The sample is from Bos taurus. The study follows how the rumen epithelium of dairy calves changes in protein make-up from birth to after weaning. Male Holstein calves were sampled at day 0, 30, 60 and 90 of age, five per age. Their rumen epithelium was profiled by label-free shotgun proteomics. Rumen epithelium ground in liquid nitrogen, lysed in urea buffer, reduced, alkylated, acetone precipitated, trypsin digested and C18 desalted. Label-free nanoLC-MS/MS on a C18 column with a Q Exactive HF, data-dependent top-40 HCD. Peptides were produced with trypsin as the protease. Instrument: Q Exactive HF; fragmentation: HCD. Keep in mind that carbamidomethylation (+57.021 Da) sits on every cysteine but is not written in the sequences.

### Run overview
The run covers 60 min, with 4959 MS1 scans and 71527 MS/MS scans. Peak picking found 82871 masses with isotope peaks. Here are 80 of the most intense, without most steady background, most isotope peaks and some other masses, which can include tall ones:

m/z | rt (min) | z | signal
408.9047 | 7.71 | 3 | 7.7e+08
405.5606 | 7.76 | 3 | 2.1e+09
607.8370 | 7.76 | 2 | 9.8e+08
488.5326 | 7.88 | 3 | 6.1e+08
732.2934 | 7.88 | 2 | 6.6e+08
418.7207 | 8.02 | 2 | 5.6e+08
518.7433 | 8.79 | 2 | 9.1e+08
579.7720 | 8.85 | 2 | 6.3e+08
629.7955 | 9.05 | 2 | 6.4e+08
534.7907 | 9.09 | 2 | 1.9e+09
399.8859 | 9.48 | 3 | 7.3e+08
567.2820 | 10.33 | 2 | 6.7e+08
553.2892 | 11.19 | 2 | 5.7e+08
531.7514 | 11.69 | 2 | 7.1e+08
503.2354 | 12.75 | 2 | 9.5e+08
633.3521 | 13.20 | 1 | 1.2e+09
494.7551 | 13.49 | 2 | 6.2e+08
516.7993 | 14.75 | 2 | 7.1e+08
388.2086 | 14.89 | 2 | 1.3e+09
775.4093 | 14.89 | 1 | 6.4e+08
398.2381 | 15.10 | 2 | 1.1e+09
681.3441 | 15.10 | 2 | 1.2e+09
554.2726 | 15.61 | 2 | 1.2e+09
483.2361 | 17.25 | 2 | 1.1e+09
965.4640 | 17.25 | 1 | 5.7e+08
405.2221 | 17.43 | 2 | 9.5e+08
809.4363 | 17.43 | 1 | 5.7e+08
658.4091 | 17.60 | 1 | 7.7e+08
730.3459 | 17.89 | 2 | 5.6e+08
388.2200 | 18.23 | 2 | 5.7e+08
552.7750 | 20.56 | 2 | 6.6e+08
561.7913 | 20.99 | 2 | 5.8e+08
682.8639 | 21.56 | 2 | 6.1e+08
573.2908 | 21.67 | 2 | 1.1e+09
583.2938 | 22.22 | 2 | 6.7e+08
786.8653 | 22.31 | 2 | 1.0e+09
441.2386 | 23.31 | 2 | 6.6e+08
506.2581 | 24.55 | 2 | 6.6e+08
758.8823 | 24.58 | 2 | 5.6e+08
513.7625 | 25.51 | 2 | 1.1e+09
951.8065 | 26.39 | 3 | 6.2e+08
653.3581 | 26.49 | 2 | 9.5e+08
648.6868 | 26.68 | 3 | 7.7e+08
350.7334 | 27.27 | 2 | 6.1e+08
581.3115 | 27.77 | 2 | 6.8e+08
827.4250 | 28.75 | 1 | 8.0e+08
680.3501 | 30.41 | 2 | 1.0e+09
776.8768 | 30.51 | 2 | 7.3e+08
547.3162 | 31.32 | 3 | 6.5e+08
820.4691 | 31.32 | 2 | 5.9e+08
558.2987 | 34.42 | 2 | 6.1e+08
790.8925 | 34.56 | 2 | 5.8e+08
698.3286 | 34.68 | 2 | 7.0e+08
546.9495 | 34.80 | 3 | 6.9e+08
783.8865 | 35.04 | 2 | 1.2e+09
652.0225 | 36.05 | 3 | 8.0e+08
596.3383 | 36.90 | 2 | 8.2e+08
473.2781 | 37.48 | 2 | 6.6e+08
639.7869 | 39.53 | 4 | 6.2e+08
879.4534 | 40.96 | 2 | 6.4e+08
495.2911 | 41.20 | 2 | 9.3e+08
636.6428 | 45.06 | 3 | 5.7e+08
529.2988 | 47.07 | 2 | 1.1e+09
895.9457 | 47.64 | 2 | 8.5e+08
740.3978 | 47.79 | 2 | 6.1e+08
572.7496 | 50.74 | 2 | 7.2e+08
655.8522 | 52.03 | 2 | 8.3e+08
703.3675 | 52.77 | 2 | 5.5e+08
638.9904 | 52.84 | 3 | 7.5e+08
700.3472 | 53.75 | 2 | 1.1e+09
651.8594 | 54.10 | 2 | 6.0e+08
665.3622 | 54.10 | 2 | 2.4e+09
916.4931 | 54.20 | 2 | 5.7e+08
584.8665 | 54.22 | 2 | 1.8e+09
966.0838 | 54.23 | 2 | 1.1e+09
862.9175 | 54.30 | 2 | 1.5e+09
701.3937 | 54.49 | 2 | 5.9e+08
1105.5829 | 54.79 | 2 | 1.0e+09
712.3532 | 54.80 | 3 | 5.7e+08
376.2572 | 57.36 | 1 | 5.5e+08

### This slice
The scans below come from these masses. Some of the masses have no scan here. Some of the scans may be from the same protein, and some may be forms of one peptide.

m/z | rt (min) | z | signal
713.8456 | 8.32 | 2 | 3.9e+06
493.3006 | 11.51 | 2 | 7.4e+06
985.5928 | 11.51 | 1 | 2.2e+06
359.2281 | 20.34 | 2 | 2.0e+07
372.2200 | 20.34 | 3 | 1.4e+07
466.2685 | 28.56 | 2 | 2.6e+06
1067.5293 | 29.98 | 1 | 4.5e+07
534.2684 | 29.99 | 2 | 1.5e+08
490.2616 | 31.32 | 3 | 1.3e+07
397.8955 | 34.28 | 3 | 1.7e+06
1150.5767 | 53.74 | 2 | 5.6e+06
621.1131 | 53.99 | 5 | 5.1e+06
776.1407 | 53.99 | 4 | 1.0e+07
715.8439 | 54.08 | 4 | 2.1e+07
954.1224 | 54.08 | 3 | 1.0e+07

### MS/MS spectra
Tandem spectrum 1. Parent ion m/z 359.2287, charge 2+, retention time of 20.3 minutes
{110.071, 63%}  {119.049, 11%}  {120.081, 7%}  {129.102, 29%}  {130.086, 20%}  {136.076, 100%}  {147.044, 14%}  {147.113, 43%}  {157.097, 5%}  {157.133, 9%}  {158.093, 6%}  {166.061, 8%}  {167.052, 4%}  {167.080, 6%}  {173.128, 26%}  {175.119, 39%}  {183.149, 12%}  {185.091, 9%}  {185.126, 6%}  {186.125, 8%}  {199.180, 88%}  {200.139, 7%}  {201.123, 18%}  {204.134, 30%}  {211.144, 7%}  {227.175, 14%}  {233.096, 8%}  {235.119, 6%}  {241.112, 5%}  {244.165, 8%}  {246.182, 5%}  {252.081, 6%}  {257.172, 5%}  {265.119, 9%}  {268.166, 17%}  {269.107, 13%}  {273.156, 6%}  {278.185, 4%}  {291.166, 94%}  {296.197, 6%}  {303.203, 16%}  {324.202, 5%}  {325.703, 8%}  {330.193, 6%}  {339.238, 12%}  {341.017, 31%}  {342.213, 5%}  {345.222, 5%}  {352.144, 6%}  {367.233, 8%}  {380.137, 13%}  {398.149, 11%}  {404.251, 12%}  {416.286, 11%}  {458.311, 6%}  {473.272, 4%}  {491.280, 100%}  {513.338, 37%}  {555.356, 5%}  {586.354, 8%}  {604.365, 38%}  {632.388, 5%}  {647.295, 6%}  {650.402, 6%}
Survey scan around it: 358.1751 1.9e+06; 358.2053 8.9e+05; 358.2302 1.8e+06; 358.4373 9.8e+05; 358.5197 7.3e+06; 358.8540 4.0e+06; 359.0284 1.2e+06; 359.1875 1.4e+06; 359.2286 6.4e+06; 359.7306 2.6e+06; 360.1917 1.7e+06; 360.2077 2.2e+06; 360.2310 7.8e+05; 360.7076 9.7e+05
Assignment: LLSISGK
Confidence in the match: weak
Also possible: ILSLSGK, weak
The I/L forms fit the peaks equally well.
From: Nucleophosmin (NPM1, Q3T160)
Ions assigned (best match): 129.102: y1-H2O, 130.086: y1-NH3, 147.113: y1, 173.128: internal LS-CO, 186.125: y2-H2O, 199.180: a2, 201.123: internal LS, 204.134: y2, 227.175: b2, 273.156: y3-H2O, 291.166: y3, 296.197: b3-H2O, 404.251: y4, 473.272: y5-H2O, 491.280: y5, 586.354: y6-H2O, 604.365: y6

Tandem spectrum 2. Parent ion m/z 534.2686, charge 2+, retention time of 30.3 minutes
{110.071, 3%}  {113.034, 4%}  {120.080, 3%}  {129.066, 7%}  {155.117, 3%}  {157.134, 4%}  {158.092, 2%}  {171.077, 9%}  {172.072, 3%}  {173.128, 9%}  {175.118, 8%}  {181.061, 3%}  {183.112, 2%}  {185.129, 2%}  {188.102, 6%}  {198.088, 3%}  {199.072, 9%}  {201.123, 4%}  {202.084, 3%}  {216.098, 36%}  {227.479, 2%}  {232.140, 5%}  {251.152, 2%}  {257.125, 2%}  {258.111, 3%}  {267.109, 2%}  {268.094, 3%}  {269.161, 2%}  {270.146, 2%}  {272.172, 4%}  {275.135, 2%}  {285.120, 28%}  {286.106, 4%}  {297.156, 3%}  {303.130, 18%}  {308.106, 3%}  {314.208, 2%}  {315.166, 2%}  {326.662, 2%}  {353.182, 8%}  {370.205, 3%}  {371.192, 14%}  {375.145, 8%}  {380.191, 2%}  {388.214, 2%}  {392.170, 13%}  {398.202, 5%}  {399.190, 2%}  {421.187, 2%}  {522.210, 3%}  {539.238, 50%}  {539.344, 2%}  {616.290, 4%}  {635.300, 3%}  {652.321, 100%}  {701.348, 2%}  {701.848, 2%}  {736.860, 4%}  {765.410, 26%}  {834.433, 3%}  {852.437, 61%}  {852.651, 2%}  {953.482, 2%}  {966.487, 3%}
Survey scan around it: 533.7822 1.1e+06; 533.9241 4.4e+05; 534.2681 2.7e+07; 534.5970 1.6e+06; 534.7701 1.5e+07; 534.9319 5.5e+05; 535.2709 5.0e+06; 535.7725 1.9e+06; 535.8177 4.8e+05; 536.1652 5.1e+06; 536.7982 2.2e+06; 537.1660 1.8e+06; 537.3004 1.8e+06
Assignment: TNSILFCGR
Confidence in the match: very strong
From: Serpin domain-containing protein (LOC519132, A0A3Q1ML33)
Ions assigned: 120.080: immonium F, 158.092: y1-NH3, 173.128: internal SI-CO, 175.118: y1, 183.112: internal SI-H2O, 188.102: a2, 198.088: b2-H2O, 199.072: b2-NH3, 201.123: internal SI, 202.084: internal NS, 216.098: b2, 232.140: y2, 275.135: a3, 285.120: b3-H2O, 286.106: b3-NH3, 297.156: internal NSI-H2O, 303.130: b3, 308.106: internal FC, 314.208: internal SIL, 315.166: internal NSI, 326.662: y5++, 375.145: y3-NH3, 392.170: y3, 398.202: b4-H2O, 399.190: b4-NH3, 421.187: internal LFC, 522.210: y4-NH3, 539.238: y4, 635.300: y5-NH3, 652.321: y5, 765.410: y6, 834.433: y7-H2O, 852.437: y7, 966.487: y8

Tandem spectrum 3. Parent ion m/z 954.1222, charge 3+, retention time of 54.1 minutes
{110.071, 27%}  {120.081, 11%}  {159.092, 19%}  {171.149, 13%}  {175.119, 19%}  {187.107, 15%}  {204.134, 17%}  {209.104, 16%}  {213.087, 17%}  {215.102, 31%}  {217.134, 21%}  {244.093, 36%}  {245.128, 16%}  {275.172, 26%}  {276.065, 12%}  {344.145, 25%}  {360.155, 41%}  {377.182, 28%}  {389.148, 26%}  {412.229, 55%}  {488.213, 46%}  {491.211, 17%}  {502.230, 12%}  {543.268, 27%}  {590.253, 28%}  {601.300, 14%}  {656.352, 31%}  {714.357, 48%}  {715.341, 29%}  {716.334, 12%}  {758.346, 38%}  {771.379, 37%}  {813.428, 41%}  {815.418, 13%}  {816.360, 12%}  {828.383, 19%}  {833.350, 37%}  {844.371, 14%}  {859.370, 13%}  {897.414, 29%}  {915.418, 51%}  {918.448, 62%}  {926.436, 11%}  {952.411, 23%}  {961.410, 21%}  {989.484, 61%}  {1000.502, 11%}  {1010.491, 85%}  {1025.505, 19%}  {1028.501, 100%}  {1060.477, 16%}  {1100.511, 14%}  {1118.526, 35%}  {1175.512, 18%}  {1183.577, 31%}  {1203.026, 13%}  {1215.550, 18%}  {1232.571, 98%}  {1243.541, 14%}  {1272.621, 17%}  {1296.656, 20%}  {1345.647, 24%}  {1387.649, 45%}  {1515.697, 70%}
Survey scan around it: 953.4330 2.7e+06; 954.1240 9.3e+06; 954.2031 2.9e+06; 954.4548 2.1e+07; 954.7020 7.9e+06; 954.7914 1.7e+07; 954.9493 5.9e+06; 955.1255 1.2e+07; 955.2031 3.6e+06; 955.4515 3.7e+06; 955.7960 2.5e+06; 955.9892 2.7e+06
Assignment: VDEFVTHSLPFDQINEAFDLMHAGK
Confidence in the match: very strong
From: Alcohol dehydrogenase class-3 (ADH5, Q3ZC42)
Ions assigned: 110.071: immonium H, 120.081: immonium F, 187.107: a2, 204.134: y2, 209.104: internal HA, 215.102: b2, 217.134: internal PF-CO, 244.093: internal DQ, 245.128: internal PF, 275.172: y3, 344.145: b3, 360.155: internal PFD, 412.229: y4, 488.213: internal PFDQ, 491.211: b4, 543.268: y5, 601.300: internal PFDQI, 656.352: y6, 715.341: internal PFDQIN, 771.379: y7, 828.383: b7, 897.414: b8-H2O, 915.418: b8, 918.448: y8, 989.484: y9, 1000.502: a9, 1010.491: b9-H2O, 1028.501: b9, 1100.511: y10-H2O, 1118.526: y10, 1215.550: y11-NH3, 1232.571: y11, 1272.621: b11, 1345.647: y12, 1387.649: b12, 1515.697: b13

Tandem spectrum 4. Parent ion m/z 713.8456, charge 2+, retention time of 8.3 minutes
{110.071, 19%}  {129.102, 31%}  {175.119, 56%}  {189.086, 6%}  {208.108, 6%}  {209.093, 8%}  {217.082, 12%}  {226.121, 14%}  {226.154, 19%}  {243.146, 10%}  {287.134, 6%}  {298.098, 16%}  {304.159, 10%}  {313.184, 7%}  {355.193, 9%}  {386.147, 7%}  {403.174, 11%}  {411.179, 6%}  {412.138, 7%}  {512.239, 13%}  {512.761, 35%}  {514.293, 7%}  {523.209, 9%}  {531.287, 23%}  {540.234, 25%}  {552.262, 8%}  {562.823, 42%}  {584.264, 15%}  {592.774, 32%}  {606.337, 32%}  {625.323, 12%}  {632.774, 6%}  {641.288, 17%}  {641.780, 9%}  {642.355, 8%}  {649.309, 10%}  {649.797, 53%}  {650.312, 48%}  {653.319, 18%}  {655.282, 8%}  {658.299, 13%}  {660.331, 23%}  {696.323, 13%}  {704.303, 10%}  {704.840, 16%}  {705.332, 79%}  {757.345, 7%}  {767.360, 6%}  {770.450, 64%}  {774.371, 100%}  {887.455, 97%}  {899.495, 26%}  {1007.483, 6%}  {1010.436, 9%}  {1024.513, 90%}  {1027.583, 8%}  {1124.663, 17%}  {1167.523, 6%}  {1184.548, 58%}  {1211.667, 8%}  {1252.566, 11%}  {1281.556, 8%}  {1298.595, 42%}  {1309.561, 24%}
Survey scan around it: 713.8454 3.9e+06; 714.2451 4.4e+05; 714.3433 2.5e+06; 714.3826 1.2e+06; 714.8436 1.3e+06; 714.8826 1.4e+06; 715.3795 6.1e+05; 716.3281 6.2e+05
Assignment: KNCHLNENIER
Confidence in the match: very strong
From: Isopentenyl-diphosphate Delta-isomerase 1 (IDI1, Q1LZ95)
Ions assigned: 110.071: immonium H, 175.119: y1, 226.121: b2-NH3, 243.146: b2, 287.134: y2-NH3, 298.098: internal CH, 304.159: y2, 386.147: b3-NH3, 403.174: b3, 411.179: internal CHL, 412.138: internal NCH, 512.239: a4, 512.761: y8++, 523.209: b4-NH3, 531.287: y4, 540.234: b4, 584.264: y9-NH3++, 592.774: y9++, 625.323: a5, 641.288: y10-NH3++, 649.797: y10++, 653.319: b5, 660.331: y5, 704.840: prec-H2O++, 705.332: prec-NH3++, 757.345: y6-NH3, 767.360: b6, 774.371: y6, 887.455: y7, 1007.483: y8-NH3, 1010.436: b8, 1024.513: y8, 1167.523: y9-NH3, 1184.548: y9, 1252.566: b10, 1281.556: y10-NH3, 1298.595: y10

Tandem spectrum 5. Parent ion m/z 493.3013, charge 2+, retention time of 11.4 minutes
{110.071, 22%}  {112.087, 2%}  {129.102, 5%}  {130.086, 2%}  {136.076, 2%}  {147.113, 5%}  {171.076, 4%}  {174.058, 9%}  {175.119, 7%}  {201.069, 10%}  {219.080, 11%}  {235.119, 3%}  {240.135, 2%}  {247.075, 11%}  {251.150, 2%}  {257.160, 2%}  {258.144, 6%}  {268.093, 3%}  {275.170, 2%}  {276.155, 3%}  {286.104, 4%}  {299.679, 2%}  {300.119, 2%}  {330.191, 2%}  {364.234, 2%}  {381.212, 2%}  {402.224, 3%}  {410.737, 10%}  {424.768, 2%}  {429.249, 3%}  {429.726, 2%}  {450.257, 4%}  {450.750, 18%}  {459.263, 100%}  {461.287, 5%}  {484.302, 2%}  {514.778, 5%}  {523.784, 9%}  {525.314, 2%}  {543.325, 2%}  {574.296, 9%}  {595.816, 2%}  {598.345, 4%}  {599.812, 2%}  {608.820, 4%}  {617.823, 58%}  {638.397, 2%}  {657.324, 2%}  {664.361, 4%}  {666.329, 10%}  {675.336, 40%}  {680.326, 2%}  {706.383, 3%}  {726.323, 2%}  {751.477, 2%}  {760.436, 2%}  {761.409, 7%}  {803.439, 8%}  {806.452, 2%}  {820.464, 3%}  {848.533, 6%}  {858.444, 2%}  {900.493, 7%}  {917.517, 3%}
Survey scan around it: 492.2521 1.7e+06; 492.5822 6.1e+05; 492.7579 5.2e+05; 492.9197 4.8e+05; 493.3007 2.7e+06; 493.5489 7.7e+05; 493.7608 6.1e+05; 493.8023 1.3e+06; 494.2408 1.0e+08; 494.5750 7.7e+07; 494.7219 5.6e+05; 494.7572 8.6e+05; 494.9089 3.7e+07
Assignment: HPLLHIQK
Confidence in the match: strong
From: Endoplasmic reticulum resident protein 44 (ERP44, Q3T0L2)
Ions assigned: 110.071: immonium H, 129.102: y1-H2O, 130.086: y1-NH3, 147.113: y1, 235.119: b2, 257.160: y2-H2O, 258.144: y2-NH3, 275.170: y2, 299.679: b5++, 330.191: b3-H2O, 424.768: y7++, 461.287: b4, 525.314: y4, 598.345: b5, 638.397: y5, 751.477: y6, 848.533: y7

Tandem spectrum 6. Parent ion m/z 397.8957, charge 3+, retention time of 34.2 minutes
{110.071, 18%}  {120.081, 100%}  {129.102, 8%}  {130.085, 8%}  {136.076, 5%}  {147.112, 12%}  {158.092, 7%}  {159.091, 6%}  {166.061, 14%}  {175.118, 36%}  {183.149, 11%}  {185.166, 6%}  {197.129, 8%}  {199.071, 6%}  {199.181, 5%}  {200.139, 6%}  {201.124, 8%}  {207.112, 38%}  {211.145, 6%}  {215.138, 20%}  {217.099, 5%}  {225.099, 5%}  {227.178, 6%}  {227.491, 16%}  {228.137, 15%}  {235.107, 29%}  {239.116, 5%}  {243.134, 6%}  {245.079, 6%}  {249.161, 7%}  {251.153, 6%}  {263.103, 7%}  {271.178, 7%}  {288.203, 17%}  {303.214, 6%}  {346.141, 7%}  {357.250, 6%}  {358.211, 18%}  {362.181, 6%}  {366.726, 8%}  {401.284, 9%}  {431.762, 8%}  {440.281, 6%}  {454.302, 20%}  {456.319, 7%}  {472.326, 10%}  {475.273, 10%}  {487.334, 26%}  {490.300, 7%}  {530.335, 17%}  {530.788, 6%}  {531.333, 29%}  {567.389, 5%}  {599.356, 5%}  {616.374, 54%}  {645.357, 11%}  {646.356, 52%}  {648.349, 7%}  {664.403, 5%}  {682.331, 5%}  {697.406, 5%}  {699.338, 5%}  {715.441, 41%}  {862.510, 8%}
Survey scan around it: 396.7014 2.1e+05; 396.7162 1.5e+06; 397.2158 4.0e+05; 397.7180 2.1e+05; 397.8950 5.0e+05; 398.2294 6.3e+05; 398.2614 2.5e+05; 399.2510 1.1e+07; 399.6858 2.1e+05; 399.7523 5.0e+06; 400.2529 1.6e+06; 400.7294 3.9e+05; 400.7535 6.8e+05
Assignment: IESFVEALKR
Confidence in the match: very strong
From: Translation initiation factor eIF2B subunit beta (EIF2B2, Q5E9B4)
Ions assigned: 120.081: immonium F, 158.092: y1-NH3, 175.118: y1, 200.139: y3-NH3++, 215.138: a2, 243.134: b2, 303.214: y2, 431.762: y7++, 475.273: y8++, 487.334: y4, 530.788: y9-H2O++, 599.356: y5-NH3, 616.374: y5, 715.441: y6, 862.510: y7

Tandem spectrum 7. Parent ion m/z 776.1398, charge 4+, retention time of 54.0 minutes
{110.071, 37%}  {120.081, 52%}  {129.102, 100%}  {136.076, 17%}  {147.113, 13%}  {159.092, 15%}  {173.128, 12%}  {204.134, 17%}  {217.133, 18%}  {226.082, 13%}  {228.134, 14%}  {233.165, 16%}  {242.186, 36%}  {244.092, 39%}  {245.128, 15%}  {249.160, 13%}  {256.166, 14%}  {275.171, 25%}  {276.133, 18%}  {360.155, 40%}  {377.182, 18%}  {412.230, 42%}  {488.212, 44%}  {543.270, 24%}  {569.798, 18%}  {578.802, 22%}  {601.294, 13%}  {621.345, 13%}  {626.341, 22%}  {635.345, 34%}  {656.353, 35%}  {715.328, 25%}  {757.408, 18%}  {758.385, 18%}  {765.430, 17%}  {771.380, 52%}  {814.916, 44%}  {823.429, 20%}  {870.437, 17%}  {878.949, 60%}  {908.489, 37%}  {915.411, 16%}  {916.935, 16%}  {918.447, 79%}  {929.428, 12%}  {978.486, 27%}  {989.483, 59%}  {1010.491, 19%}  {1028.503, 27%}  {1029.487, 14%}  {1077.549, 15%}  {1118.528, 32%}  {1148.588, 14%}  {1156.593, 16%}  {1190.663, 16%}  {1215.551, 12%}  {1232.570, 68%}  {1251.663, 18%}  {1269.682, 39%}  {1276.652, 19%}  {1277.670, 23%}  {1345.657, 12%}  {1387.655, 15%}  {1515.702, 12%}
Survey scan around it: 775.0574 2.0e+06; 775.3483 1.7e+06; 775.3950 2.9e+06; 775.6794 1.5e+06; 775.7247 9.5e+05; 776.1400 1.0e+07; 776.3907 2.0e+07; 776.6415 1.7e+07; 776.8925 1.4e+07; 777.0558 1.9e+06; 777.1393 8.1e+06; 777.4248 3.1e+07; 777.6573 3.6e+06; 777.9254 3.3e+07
Against scan 3, this peptide measures about 241.19 Da heavier. Shared peaks include that scan's y5, y6, y7, y8, y9, y10, y11 and y12. Shifted by that mass: scan 3's b8 to 1156.593 (b10 here), b9 to 1269.682 (b11 here).
Assignment: IKVDEFVTHSLPFDQINEAFDLMHAGK
Confidence in the match: very strong
From: Alcohol dehydrogenase class-3 (ADH5, Q3ZC42)
Ions assigned: 110.071: immonium H, 120.081: immonium F, 129.102: y1-H2O, 147.113: y1, 204.134: y2, 217.133: internal PF-CO, 228.134: internal IN, 242.186: b2, 244.092: internal DQ, 245.128: internal PF, 275.171: y3, 360.155: internal PFD, 412.230: y4, 488.212: internal PFDQ, 543.270: y5, 569.798: b10-H2O++, 578.802: b10++, 601.294: internal PFDQI, 626.341: b11-H2O++, 635.345: b11++, 656.353: y6, 757.408: b13++, 771.380: y7, 814.916: b14++, 870.437: b15-NH3++, 878.949: b15++, 916.935: y16++, 918.447: y8, 989.483: y9, 1118.528: y10, 1156.593: b10, 1215.551: y11-NH3, 1232.570: y11, 1251.663: b11-H2O, 1269.682: b11, 1345.657: y12

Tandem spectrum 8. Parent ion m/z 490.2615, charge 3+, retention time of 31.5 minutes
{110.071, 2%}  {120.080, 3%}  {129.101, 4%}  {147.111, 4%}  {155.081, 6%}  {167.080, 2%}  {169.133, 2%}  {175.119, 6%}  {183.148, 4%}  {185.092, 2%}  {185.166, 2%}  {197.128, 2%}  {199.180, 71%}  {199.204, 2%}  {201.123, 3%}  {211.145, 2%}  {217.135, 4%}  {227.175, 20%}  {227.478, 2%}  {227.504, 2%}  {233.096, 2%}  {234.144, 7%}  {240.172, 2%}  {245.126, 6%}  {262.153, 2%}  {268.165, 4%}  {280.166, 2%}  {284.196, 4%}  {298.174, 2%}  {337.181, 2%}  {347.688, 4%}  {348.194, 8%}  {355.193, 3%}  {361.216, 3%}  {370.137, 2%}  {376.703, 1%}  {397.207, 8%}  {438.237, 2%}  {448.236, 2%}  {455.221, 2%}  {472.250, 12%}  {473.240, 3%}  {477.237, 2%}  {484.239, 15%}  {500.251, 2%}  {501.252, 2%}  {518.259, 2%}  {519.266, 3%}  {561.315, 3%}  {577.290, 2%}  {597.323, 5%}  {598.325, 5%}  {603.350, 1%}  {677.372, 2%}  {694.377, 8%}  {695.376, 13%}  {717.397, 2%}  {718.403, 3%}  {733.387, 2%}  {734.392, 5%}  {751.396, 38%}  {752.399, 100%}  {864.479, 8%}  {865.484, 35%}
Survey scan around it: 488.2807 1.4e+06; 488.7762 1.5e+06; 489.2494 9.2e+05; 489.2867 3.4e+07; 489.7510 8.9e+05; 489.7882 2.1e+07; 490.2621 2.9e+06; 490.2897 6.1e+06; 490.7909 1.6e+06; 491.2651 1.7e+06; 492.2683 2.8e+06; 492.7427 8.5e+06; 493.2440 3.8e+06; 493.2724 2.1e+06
Assignment: unknown
Some peaks fit a peptide that may have been co-isolated: ILGPLSYSK (2+), giving 147.111: y1, 227.175: b2, 234.144: y2, 284.196: b3, 397.207: y3, 484.239: y4, 597.323: y5, 694.377: y6, 751.396: y7, 864.479: y8

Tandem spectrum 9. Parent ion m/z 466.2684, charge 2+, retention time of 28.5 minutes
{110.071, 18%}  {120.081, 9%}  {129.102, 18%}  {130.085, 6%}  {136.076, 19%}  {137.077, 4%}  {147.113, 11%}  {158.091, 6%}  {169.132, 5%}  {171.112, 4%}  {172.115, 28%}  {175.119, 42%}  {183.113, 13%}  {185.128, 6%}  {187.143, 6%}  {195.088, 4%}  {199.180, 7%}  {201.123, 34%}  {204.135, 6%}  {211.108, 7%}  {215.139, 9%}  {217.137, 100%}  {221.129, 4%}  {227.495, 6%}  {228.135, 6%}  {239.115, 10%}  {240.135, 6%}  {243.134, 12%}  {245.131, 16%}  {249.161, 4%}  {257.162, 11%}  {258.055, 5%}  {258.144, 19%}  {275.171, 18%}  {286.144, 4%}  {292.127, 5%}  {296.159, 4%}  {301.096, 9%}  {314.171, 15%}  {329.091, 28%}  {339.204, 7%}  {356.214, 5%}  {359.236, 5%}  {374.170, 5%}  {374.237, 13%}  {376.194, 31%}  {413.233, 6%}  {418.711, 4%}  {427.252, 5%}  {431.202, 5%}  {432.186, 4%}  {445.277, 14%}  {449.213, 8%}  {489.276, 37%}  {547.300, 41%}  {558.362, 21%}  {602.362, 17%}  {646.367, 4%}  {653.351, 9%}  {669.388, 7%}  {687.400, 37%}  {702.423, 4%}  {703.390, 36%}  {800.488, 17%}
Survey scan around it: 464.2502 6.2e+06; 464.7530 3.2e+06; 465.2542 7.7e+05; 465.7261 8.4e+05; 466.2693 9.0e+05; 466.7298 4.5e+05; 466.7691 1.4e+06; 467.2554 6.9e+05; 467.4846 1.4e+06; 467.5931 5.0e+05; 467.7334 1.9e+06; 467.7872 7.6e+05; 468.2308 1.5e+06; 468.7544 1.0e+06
Assignment: MLELAVQK
Confidence in the match: very strong
From: 26S proteasome non-ATPase regulatory subunit 7 (PSMD7, Q3ZBD0)
Ions assigned: 129.102: y1-H2O, 130.085: y1-NH3, 147.113: y1, 217.137: a2, 245.131: b2, 257.162: y2-H2O, 258.144: y2-NH3, 275.171: y2, 296.159: internal ELA-H2O, 314.171: internal ELA, 374.170: b3, 374.237: y3, 427.252: internal LELA, 445.277: y4, 558.362: y5, 669.388: y6-H2O, 687.400: y6, 800.488: y7

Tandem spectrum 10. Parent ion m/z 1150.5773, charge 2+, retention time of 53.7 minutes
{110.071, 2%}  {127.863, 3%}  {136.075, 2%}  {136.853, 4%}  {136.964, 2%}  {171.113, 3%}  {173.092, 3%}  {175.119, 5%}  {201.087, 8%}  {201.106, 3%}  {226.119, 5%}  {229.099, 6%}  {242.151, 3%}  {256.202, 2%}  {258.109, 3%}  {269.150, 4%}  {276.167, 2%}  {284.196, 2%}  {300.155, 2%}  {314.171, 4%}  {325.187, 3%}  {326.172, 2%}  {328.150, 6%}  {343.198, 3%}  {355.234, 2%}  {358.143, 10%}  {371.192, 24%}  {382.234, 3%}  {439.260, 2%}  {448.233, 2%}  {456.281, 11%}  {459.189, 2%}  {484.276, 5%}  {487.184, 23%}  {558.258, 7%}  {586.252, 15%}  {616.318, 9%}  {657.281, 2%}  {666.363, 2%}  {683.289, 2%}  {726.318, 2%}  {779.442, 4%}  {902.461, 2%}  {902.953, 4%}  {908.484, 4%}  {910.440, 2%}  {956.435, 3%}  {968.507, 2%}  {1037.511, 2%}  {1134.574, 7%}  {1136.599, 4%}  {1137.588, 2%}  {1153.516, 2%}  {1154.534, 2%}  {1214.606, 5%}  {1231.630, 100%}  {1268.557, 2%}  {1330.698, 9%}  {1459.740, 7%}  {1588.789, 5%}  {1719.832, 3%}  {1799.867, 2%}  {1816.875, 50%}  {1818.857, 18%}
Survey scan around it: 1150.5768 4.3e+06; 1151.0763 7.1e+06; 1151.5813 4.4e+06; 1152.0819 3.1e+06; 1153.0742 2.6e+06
Assignment: AELGIPMEEVPPEEINYLTR
Confidence in the match: very strong
From: Isopentenyl-diphosphate Delta-isomerase 1 (IDI1, Q1LZ95)
Ions assigned: 136.075: immonium Y, 171.113: internal LG, 173.092: a2, 175.119: y1, 201.087: b2, 201.106: internal PM-CO, 229.099: internal PM, 276.167: y2, 284.196: internal LGI, 300.155: internal ELG, 314.171: b3, 326.172: internal EVP, 343.198: a4, 358.143: internal PME, 371.192: b4, 456.281: a5, 484.276: b5, 487.184: internal PMEE, 586.252: internal PMEEV, 616.318: y10++, 666.363: y5, 779.442: y6, 908.484: y7, 1134.574: y9, 1214.606: y10-NH3, 1231.630: y10, 1330.698: y11, 1459.740: y12, 1588.789: y13, 1719.832: y14, 1799.867: y15-NH3, 1816.875: y15

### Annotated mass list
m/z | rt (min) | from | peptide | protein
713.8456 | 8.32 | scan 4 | KNCHLNENIER | IDI1
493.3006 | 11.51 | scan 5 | HPLLHIQK | ERP44
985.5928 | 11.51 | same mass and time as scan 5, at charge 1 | HPLLHIQK | ERP44
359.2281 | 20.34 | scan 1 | LLSISGK (I or L uncertain) | NPM1
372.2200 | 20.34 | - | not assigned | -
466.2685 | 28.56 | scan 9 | MLELAVQK | PSMD7
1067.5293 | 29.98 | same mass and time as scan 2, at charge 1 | TNSILFCGR | Serpin domain-containing protein (A0A3Q1ML33)
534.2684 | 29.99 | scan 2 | TNSILFCGR | Serpin domain-containing protein (A0A3Q1ML33)
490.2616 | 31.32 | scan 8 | not assigned | -
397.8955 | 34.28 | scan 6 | IESFVEALKR | EIF2B2
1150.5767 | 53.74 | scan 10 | AELGIPMEEVPPEEINYLTR | IDI1
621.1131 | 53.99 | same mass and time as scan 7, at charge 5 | IKVDEFVTHSLPFDQINEAFDLMHAGK | ADH5
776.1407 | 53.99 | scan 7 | IKVDEFVTHSLPFDQINEAFDLMHAGK | ADH5
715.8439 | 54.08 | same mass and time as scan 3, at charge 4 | VDEFVTHSLPFDQINEAFDLMHAGK | ADH5
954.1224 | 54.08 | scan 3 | VDEFVTHSLPFDQINEAFDLMHAGK | ADH5

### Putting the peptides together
- Scans 3 and 7: 2 peptides of Alcohol dehydrogenase class-3 (ADH5, Q3ZC42). These scans cover residues 340-366 of its 374 residues.
- Scans 4 and 10: 2 peptides of Isopentenyl-diphosphate Delta-isomerase 1 (IDI1, Q1LZ95). These scans cover residues 37-47 and 114-133 of its 227 residues.